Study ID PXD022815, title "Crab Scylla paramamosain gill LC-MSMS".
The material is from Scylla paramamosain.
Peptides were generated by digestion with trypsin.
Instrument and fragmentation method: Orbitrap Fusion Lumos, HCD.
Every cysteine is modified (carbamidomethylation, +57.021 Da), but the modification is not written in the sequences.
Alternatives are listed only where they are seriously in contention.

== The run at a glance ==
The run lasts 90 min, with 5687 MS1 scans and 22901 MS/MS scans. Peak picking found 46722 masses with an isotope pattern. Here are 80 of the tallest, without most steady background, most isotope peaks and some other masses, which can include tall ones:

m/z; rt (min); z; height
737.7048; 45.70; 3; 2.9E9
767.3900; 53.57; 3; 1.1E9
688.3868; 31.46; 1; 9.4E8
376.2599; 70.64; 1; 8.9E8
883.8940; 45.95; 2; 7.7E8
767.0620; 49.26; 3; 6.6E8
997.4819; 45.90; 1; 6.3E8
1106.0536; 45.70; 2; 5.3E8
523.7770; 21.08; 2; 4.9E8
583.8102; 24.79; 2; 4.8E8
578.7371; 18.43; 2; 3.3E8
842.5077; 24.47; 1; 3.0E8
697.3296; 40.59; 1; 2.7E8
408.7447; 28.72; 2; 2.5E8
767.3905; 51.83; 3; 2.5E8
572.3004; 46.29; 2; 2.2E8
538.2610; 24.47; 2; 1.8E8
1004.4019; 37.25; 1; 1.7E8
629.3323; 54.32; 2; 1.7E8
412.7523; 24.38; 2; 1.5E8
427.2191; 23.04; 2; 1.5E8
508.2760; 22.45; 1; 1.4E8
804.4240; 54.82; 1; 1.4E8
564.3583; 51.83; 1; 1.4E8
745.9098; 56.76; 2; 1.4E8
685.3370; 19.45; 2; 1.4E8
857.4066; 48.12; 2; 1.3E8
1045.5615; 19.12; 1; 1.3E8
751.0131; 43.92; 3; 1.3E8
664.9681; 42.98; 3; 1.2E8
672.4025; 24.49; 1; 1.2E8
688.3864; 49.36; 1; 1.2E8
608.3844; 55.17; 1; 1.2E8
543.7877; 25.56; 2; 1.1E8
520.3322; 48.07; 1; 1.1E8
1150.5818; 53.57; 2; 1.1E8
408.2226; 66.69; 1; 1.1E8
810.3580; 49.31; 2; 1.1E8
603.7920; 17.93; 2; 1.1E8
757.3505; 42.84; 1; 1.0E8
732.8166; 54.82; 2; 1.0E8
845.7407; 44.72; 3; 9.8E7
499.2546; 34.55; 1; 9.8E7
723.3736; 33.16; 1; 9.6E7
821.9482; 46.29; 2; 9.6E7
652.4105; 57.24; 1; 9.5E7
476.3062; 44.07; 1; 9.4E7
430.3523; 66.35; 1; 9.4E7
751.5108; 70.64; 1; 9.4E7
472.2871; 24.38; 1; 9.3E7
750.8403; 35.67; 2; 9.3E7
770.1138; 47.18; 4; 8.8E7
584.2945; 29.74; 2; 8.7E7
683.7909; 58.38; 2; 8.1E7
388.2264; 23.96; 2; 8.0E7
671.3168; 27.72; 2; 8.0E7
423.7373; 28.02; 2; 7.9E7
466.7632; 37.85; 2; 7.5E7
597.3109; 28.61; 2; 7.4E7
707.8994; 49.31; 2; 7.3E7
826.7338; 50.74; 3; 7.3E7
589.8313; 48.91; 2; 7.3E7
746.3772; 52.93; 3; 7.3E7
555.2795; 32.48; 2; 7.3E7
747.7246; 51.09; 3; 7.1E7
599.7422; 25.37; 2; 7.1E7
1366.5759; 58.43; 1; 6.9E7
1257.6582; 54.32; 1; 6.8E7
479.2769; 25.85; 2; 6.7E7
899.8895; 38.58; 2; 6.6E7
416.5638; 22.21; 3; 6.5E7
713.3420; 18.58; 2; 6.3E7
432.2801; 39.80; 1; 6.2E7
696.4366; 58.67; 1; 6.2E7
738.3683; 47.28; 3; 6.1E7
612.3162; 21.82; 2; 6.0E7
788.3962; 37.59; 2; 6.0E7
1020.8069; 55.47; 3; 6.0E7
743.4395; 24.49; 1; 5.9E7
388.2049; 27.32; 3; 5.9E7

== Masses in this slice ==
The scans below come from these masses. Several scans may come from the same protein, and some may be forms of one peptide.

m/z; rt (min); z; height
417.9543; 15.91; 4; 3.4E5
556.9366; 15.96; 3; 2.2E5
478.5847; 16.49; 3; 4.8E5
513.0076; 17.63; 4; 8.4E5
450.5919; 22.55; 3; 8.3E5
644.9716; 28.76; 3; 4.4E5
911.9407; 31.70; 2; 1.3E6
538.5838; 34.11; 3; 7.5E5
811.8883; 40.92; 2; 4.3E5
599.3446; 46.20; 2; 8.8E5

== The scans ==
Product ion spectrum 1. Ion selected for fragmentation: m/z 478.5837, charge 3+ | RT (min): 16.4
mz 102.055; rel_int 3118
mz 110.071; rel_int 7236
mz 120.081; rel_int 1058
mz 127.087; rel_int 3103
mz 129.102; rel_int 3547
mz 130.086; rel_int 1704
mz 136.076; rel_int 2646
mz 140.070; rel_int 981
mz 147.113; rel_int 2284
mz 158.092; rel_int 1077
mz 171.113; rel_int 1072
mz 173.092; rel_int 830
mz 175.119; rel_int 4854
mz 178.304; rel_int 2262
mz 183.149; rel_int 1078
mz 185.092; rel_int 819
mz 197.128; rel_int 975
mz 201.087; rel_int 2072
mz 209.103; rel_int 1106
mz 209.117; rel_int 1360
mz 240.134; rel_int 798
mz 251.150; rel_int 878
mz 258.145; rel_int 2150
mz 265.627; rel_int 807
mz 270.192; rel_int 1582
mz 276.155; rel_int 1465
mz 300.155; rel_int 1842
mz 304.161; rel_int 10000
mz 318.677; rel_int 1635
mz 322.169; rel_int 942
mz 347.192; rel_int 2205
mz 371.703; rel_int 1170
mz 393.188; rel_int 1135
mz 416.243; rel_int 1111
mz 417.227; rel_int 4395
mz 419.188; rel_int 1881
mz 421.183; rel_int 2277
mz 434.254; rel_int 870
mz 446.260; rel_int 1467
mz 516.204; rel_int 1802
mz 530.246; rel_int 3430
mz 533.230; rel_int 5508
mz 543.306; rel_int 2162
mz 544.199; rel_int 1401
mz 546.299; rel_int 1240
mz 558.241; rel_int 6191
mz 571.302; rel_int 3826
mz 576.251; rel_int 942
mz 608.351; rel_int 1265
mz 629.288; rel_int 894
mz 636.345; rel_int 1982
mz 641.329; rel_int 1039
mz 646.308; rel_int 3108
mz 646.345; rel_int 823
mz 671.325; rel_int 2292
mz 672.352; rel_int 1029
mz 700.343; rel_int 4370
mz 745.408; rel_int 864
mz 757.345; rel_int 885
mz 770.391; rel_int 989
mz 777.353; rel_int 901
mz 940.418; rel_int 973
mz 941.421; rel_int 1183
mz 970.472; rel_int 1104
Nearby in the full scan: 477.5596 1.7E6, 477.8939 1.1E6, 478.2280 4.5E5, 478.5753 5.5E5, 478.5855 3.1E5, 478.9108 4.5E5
Potential peptides:
1. ETAHHLVAEVAEK (confidence 0.99)
Explained peaks:
102.055	a1
110.071	H immonium
129.102	y1-H2O
130.086	y1-NH3
147.113	y1
258.145	y2-H2O
276.155	y2
300.155	VAE internal
347.192	y3
421.183	b4-H2O
446.260	y4
558.241	b5-H2O
576.251	b5
646.345	y6
671.325	b6-H2O
745.408	y7
770.391	b7-H2O
970.472	b9-H2O

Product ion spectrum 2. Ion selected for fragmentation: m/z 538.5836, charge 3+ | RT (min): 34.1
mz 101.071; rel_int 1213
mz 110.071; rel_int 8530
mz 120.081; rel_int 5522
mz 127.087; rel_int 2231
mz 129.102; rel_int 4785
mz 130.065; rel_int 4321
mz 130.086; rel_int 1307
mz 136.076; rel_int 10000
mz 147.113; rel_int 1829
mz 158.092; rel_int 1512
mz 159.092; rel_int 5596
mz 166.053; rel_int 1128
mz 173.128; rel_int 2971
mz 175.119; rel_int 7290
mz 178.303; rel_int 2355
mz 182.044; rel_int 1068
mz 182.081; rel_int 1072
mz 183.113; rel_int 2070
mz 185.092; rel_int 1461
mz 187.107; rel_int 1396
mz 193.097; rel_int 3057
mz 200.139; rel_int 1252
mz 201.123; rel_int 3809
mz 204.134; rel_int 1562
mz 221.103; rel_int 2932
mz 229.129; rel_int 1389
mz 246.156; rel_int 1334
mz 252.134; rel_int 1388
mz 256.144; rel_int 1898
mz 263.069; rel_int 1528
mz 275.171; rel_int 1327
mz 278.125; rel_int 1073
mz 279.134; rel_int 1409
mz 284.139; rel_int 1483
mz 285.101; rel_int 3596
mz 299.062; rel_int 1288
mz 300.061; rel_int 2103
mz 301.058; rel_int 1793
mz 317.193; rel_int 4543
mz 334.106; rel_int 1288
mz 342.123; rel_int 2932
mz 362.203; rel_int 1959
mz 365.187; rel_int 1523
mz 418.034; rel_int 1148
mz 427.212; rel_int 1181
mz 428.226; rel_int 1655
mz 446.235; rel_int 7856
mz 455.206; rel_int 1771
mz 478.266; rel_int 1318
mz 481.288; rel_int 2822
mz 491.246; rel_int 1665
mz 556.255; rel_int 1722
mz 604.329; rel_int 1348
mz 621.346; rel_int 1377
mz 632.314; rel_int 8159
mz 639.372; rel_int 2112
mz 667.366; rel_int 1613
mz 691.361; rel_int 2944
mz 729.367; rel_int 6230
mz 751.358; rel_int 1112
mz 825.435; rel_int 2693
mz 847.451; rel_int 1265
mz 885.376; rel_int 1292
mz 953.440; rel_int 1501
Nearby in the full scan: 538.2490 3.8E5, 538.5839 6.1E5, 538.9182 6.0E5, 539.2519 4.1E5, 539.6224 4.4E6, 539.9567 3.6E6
Potential peptides:
1. M[Oxidation]HGLTVDDPWEAAR (confidence 0.99)
Explained peaks:
110.071	H immonium
158.092	y1-NH3
159.092	W immonium
173.128	TV-CO internal
175.119	y1
183.113	TV-H2O internal
201.123	TV internal
221.103	b2-CH4SO
229.129	y2-NH3
246.156	y2
256.144	PW-CO internal
278.125	b3-CH4SO
284.139	PW internal
285.101	b2
317.193	y3
342.123	b3
365.187	y6^2
427.212	a4
428.226	y4-H2O
446.235	y4
455.206	b4
556.255	b5
632.314	y5
729.367	y6
885.376	b8
Probable co-eluting peptide: RLGPGWTGVSIESAGK, 3+, precursor 538.96. Ions: y1 147.113, y2 204.134, y3 275.171, y4 362.203, b5 481.288, y5 491.246, y6 604.329, b6 667.366, y7 691.361, b8 825.435, y9 847.451

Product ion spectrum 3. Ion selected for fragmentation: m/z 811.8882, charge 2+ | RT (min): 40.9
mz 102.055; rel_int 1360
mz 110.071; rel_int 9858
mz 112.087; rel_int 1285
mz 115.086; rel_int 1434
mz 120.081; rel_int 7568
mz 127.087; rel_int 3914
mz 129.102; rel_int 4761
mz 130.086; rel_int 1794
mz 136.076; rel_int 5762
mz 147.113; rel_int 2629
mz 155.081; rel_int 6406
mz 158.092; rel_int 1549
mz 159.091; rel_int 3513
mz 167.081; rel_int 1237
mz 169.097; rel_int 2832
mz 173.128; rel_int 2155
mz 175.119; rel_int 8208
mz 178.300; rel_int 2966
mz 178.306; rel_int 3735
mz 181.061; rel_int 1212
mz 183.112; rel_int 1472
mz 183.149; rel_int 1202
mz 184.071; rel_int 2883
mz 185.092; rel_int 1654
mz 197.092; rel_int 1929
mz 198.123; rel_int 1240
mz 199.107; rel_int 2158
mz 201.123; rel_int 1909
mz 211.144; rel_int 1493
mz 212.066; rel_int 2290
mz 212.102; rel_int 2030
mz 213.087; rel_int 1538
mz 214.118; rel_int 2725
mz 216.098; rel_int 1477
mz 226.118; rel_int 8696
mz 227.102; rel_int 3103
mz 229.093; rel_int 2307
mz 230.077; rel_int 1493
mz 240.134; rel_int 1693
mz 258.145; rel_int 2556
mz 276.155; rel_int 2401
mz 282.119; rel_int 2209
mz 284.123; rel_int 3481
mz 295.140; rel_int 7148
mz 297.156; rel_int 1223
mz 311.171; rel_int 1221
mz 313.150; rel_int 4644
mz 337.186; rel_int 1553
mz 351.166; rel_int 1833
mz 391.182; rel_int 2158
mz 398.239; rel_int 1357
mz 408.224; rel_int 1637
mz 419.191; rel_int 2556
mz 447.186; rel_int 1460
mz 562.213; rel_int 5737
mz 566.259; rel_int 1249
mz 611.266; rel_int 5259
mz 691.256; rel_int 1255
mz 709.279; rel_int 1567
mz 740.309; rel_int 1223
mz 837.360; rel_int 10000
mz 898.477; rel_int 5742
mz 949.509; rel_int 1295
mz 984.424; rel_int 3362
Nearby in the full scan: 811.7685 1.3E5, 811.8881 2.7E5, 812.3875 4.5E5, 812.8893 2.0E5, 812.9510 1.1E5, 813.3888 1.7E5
Potential peptides:
1. VNPGASIFPEGYDEK (confidence 0.99)
Explained peaks:
102.055	E immonium
120.081	F immonium
129.102	y1-H2O
130.086	y1-NH3
136.076	Y immonium
147.113	y1
197.092	b2-NH3
214.118	b2
216.098	GAS internal
226.118	PGA internal
258.145	y2-H2O
276.155	y2
284.123	PEG internal
311.171	b3
313.150	PGAS internal
351.166	b4-NH3
391.182	y3
447.186	PEGY internal
562.213	PEGYD internal
611.266	y5
691.256	PEGYDE internal
740.309	y6
837.360	y7
984.424	y8

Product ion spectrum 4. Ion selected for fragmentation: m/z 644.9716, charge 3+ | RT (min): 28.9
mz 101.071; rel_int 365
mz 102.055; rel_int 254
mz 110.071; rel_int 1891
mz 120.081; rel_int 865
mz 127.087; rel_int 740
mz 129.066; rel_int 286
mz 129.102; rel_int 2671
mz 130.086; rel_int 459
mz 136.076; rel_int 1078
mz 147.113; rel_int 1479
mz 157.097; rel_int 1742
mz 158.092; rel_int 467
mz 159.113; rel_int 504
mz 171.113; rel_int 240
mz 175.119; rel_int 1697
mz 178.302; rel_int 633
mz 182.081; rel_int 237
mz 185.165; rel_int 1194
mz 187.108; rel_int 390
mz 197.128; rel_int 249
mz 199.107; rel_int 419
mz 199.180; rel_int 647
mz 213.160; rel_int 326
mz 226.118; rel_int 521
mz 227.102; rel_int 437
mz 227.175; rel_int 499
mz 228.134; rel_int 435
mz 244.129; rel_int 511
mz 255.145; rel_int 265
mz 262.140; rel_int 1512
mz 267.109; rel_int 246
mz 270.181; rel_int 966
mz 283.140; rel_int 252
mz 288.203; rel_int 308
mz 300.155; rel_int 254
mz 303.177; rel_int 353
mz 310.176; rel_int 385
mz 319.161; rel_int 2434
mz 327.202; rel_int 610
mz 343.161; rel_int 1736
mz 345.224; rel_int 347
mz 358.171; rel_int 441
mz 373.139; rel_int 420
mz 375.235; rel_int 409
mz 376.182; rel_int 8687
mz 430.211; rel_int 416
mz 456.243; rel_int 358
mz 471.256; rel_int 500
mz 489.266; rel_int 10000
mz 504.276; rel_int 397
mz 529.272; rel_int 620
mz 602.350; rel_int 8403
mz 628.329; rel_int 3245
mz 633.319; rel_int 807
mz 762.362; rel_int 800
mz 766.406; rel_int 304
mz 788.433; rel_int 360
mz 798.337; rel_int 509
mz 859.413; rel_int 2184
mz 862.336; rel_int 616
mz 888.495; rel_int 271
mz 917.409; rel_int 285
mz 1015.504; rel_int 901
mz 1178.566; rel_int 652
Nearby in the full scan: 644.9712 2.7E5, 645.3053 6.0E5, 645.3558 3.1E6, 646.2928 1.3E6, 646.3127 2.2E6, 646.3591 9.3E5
Potential peptides:
1. LVM[Oxidation]EEHYGVPEEESIR (confidence 0.99)
Explained peaks:
102.055	E immonium
110.071	H immonium
136.076	Y immonium
158.092	y1-NH3
175.119	y1
185.165	a2
213.160	b2
244.129	y4-NH3^2
288.203	y2
375.235	y3
430.211	y7^2
504.276	y4
633.319	y5
762.362	y6
859.413	y7
1015.504	y9
1178.566	y10

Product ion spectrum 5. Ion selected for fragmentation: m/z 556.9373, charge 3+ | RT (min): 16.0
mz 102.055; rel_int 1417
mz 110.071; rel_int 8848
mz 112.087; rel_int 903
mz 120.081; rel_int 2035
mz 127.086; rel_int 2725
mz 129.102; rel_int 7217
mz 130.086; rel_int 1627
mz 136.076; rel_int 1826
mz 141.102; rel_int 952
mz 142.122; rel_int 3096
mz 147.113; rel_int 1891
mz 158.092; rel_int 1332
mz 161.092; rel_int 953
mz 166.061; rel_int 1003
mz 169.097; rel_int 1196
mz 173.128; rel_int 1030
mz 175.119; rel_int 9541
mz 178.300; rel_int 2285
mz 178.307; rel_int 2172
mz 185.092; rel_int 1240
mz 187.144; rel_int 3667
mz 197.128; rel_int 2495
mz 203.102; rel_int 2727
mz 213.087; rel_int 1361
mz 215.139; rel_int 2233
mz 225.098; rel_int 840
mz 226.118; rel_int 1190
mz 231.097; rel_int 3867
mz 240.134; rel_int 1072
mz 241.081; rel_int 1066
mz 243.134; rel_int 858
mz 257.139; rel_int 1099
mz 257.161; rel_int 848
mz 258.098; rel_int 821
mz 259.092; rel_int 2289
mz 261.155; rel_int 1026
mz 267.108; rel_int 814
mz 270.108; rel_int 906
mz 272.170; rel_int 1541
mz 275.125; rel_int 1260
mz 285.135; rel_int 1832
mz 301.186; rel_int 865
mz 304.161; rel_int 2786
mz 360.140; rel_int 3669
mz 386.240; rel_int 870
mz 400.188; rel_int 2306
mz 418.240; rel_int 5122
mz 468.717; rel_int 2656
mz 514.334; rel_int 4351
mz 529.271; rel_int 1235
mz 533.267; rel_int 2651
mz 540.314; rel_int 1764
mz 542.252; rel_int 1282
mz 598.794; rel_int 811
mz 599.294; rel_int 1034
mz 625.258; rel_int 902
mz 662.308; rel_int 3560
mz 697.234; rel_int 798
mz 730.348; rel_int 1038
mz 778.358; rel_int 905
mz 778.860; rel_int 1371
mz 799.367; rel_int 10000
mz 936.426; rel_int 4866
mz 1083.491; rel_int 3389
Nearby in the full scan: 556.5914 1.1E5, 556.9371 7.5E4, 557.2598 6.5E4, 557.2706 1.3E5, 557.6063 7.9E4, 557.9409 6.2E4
Potential peptides:
1. ITEEIFHHEDKDR (confidence 0.99)
Explained peaks:
102.055	E immonium
110.071	H immonium
112.087	R-NH3 immonium
120.081	F immonium
158.092	y1-NH3
175.119	y1
187.144	a2
197.128	b2-H2O
203.102	TE-CO internal
213.087	TE-H2O internal
215.139	b2
231.097	TE internal
241.081	EE-H2O internal
243.134	EI internal
257.139	FH-CO internal
259.092	EE internal
267.108	HE internal
275.125	HH internal
285.135	FH internal
360.140	TEE internal
400.188	y6^2
418.240	y3
468.717	y7^2
533.267	y4
542.252	y8^2
598.794	y9^2
599.294	y9^2 M+1
662.308	y5
778.358	y12^2
778.860	y12^2 M+1
799.367	y6
936.426	y7
1083.491	y8

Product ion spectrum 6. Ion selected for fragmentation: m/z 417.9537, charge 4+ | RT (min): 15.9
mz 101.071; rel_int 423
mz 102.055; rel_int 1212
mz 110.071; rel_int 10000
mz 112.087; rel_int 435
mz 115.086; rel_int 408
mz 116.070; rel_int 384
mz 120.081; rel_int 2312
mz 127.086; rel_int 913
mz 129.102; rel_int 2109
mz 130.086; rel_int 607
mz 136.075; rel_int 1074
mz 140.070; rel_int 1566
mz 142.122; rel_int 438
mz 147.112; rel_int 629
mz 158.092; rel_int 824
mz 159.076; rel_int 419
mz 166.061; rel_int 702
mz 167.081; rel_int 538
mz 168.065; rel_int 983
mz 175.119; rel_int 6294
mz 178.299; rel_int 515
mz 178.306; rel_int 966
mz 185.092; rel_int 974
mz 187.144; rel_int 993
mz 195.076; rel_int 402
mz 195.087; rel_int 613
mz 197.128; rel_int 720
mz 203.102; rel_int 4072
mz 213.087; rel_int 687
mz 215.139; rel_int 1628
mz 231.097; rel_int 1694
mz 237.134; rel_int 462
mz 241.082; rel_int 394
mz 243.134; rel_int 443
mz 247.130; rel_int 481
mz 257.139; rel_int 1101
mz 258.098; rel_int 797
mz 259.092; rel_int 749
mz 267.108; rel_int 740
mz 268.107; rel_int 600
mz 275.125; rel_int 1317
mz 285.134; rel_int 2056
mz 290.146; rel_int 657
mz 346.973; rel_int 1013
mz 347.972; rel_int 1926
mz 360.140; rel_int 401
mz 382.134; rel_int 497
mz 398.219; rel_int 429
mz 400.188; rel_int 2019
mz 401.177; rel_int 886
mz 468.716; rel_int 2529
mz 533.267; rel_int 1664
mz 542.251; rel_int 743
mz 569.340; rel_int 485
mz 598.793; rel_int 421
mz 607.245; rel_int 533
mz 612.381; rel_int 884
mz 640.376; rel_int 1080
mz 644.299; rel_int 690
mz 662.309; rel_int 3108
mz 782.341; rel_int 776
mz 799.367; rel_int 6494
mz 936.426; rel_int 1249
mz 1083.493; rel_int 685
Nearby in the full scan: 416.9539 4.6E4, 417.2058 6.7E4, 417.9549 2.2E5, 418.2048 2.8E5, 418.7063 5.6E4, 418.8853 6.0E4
The same neutral mass as scan 5, at another charge and at about the same time. Shared peaks include that scan's y5, y6, y6^2, y7, y7^2, y8, y8^2 and y9^2.
Potential peptides:
1. ITEEIFHHEDKDR (confidence 0.99)
Explained peaks:
102.055	E immonium
110.071	H immonium
112.087	R-NH3 immonium
120.081	F immonium
158.092	y1-NH3
175.119	y1
187.144	a2
197.128	b2-H2O
203.102	TE-CO internal
213.087	TE-H2O internal
215.139	b2
231.097	TE internal
241.082	EE-H2O internal
243.134	EI internal
247.130	HH-CO internal
257.139	FH-CO internal
259.092	EE internal
267.108	HE internal
275.125	HH internal
285.134	FH internal
290.146	y2
360.140	TEE internal
382.134	HED internal
398.219	IFH internal
400.188	y6^2
468.716	y7^2
533.267	y4
542.251	y8^2
598.793	y9^2
644.299	y5-H2O
662.309	y5
782.341	y6-NH3
799.367	y6
936.426	y7
1083.493	y8

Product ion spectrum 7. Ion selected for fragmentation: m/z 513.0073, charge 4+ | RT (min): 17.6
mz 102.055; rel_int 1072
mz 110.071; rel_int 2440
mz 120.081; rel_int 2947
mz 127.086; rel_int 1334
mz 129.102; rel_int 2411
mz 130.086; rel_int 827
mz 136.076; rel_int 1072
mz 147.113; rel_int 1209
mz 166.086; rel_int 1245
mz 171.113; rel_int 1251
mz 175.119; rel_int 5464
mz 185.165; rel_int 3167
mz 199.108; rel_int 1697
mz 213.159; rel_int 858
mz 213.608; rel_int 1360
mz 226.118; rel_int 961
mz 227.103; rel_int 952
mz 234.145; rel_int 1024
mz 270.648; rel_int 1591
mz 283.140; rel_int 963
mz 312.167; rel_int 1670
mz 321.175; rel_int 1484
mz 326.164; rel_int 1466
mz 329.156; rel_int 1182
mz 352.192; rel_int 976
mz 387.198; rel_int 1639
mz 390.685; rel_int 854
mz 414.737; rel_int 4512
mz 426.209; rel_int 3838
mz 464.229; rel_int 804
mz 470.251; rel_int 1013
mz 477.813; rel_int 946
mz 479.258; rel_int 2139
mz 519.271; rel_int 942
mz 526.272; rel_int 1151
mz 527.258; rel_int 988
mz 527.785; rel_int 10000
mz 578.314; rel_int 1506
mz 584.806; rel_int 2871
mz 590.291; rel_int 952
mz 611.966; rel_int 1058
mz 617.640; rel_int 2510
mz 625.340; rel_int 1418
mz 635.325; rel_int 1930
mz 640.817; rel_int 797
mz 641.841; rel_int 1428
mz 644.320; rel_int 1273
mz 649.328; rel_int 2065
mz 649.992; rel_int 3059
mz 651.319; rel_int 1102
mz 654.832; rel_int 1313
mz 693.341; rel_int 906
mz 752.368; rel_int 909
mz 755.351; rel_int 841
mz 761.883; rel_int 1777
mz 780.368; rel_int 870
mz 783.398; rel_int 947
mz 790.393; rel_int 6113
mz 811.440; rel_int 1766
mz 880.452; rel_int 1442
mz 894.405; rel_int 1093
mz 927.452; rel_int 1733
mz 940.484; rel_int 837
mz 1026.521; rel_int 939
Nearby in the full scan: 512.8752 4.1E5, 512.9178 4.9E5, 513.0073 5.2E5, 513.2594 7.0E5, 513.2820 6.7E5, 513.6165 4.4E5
Potential peptides:
1. TPGRDPQENPESVVRPDR (confidence 0.99)
Explained peaks:
102.055	E immonium
171.113	a2
175.119	y1
199.108	b2
226.118	PQ internal
227.103	PE internal
329.156	GRD internal
352.192	y9^3
387.198	y3
414.737	y7^2
426.209	PGRD internal
470.251	y8-H2O^2
479.258	y8^2
519.271	y9-NH3^2
526.272	y4-NH3
527.258	b5
527.785	y9^2
584.806	y10^2
617.640	y16^3
625.340	y5-NH3
640.817	y11-NH3^2
649.328	y11^2
649.992	y17^3
651.319	PGRDPQ internal
752.368	b7
761.883	y13^2
811.440	y7-NH3
940.484	y8-NH3

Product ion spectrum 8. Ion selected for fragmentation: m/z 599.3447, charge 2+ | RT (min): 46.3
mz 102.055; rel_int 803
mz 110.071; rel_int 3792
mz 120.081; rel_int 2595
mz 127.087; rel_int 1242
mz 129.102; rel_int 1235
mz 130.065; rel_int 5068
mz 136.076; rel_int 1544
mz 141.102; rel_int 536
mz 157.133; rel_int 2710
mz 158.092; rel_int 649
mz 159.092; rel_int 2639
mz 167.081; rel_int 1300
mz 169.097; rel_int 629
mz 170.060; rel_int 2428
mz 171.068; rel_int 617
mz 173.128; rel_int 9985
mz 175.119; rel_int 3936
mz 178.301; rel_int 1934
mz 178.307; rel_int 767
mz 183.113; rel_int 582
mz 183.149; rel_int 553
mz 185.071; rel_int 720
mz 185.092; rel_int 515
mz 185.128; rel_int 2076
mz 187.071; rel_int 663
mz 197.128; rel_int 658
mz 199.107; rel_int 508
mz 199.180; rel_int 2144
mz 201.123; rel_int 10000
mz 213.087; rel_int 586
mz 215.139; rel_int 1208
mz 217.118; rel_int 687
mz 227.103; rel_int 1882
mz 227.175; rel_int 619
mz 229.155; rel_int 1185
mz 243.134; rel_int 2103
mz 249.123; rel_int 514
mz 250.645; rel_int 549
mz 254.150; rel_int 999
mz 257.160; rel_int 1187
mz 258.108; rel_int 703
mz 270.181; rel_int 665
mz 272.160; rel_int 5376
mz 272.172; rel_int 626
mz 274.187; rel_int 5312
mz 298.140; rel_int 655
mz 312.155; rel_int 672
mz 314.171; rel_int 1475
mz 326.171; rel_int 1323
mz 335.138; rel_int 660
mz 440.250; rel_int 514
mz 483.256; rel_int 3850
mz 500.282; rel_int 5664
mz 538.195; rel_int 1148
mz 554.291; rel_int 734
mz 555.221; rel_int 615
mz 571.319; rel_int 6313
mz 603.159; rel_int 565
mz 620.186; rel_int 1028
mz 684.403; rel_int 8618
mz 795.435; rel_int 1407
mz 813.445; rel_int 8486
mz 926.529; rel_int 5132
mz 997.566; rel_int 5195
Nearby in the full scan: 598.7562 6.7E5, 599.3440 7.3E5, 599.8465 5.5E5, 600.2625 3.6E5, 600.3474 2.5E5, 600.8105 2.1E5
Potential peptides:
1. SLALELAPEVR (confidence 0.99)
Explained peaks:
102.055	E immonium
141.102	AP-CO internal
157.133	LA-CO internal
158.092	y1-NH3
169.097	AP internal
173.128	a2
175.119	y1
183.113	b2-H2O
185.128	LA internal
199.107	PE-CO internal
201.123	b2
215.139	LE-CO internal
227.103	PE internal
243.134	LE internal
254.150	b3-H2O
257.160	y2-NH3
272.160	b3
274.187	y2
298.140	APE internal
314.171	ALE internal
326.171	PEV internal
483.256	y4-NH3
500.282	y4
554.291	y5-NH3
571.319	y5
684.403	y6
795.435	y7-H2O
813.445	y7
926.529	y8
997.566	y9

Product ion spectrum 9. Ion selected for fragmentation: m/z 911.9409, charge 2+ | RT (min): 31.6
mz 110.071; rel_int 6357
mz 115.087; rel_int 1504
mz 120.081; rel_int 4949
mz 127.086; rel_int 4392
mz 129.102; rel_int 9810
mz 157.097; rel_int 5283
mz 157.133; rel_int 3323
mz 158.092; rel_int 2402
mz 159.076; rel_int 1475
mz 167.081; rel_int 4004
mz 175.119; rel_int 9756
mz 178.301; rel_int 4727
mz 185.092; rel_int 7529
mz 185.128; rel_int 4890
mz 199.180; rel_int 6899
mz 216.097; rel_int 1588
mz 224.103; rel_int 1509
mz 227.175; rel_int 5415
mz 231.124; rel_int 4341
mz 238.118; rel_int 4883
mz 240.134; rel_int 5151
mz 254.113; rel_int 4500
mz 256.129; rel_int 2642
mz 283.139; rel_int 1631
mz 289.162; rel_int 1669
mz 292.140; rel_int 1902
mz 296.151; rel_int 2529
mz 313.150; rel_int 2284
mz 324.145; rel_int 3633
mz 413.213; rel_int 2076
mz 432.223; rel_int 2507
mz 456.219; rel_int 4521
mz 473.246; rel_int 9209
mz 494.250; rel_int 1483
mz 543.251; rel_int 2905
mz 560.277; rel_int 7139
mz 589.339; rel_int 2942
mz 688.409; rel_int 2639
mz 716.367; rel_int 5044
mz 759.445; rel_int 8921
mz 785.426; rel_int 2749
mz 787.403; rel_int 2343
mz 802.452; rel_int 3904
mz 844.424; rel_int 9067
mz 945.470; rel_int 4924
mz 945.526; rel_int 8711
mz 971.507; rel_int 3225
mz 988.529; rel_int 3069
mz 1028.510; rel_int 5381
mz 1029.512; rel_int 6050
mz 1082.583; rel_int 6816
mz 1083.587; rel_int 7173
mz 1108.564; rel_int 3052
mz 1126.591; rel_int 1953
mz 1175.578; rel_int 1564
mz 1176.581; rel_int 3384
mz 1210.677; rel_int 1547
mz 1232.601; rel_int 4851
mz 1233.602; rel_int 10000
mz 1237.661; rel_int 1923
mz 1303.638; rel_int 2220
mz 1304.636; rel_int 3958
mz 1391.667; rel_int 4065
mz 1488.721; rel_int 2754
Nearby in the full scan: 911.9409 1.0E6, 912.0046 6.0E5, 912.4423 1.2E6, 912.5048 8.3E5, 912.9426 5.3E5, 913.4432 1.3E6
Potential peptides:
1. LASPSAGFM[Oxidation]TGAGVSPSGGR (confidence 0.90)
Explained peaks:
120.081	F immonium
157.133	a2
158.092	y1-NH3
175.119	y1
185.128	b2
216.097	SAG internal
238.118	ASP-H2O internal
256.129	ASP internal
289.162	y3
313.150	PSAG internal
456.219	y5-NH3
473.246	y5
543.251	y6-NH3
560.277	y6
716.367	y8
787.403	y9
844.424	y10
945.470	y11
1028.510	y12-CH4SO
1029.512	y12-CH4SO M+1
1175.578	y13-CH4SO
1232.601	y14-CH4SO
1303.638	y15-CH4SO

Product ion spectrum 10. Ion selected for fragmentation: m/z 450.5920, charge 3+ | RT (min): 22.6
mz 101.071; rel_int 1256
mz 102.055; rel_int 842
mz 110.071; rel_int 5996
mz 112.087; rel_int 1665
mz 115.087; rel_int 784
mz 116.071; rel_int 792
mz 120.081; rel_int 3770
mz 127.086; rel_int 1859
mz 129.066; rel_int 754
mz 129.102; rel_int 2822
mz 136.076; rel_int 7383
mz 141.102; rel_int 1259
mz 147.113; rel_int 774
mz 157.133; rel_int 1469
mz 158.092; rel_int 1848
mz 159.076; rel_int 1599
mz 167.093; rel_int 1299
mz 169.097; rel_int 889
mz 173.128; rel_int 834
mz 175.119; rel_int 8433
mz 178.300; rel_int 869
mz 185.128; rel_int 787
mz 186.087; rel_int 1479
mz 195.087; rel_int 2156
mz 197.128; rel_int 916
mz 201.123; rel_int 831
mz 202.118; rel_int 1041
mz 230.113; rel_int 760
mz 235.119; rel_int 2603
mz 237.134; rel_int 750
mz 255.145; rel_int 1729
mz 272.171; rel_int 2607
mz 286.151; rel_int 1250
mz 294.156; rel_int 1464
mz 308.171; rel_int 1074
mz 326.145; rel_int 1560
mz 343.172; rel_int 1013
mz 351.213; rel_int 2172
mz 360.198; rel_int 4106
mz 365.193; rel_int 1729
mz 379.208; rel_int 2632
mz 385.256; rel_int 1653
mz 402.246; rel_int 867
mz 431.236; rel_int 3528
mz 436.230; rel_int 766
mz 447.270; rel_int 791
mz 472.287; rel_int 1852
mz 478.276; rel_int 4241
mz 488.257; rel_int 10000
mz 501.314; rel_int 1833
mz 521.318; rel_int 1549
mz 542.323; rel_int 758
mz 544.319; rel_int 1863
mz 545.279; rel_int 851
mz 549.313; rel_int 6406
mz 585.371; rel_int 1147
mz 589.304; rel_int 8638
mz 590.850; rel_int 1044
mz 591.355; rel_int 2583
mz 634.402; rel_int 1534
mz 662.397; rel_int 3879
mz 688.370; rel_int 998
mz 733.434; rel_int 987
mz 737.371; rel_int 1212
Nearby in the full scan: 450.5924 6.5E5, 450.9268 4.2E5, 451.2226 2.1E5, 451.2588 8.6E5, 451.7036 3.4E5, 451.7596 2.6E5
Potential peptides:
1. ALGHVALVTGAGQR (confidence 0.99)
Explained peaks:
101.071	Q immonium
110.071	H immonium
112.087	R-NH3 immonium
129.066	GA internal
157.133	a2
158.092	y1-NH3
159.076	TG internal
167.093	GH-CO internal
173.128	VT-CO internal
175.119	y1
185.128	b2
186.087	GQ internal
195.087	GH internal
201.123	VT internal
230.113	TGA internal
237.134	HV internal
286.151	y2-NH3
294.156	GHV internal
308.171	LGH internal
343.172	y3-NH3
351.213	a4
360.198	y3
365.193	GHVA internal
379.208	b4
431.236	y4
478.276	b5
488.257	y5
521.318	a6
549.313	b6
589.304	y6
634.402	a7
662.397	b7
688.370	y7

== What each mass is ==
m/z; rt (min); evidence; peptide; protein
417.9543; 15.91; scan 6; ITEEIFHHEDKDR; peptidylprolyl isomerase (A0AAW0TG53)
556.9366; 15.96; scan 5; ITEEIFHHEDKDR; peptidylprolyl isomerase (A0AAW0TG53)
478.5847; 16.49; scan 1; ETAHHLVAEVAEK; Uncharacterized protein (A0AAW0SRB9)
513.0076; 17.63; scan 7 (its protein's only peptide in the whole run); TPGRDPQENPESVVRPDR; Ras-related protein Rab-10 (A0AAW0USH7) (rests on one peptide)
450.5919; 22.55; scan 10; ALGHVALVTGAGQR; Uncharacterized protein (A0AAW0SRB9)
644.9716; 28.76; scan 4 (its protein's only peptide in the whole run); LVM[Oxidation]EEHYGVPEEESIR; Farnesyl pyrophosphate synthase (A0AAW0UJS6) (rests on one peptide)
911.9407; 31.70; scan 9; LASPSAGFM[Oxidation]TGAGVSPSGGR; Uncharacterized protein (A0AAW0SRB9)
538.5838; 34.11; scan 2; M[Oxidation]HGLTVDDPWEAAR; glutathione transferase (A0AAW0SL11)
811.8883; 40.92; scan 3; VNPGASIFPEGYDEK; Uncharacterized protein (A0AAW0SRB9)
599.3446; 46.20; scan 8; SLALELAPEVR; Uncharacterized protein (A0AAW0SRB9)

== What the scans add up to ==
- Scans 1, 3, 8, 9 and 10: 5 peptides of Uncharacterized protein (O3P69_013818, A0AAW0SRB9). These scans cover residues 70-83, 138-150, 237-247, 251-265 and 292-311 of its 315 residues.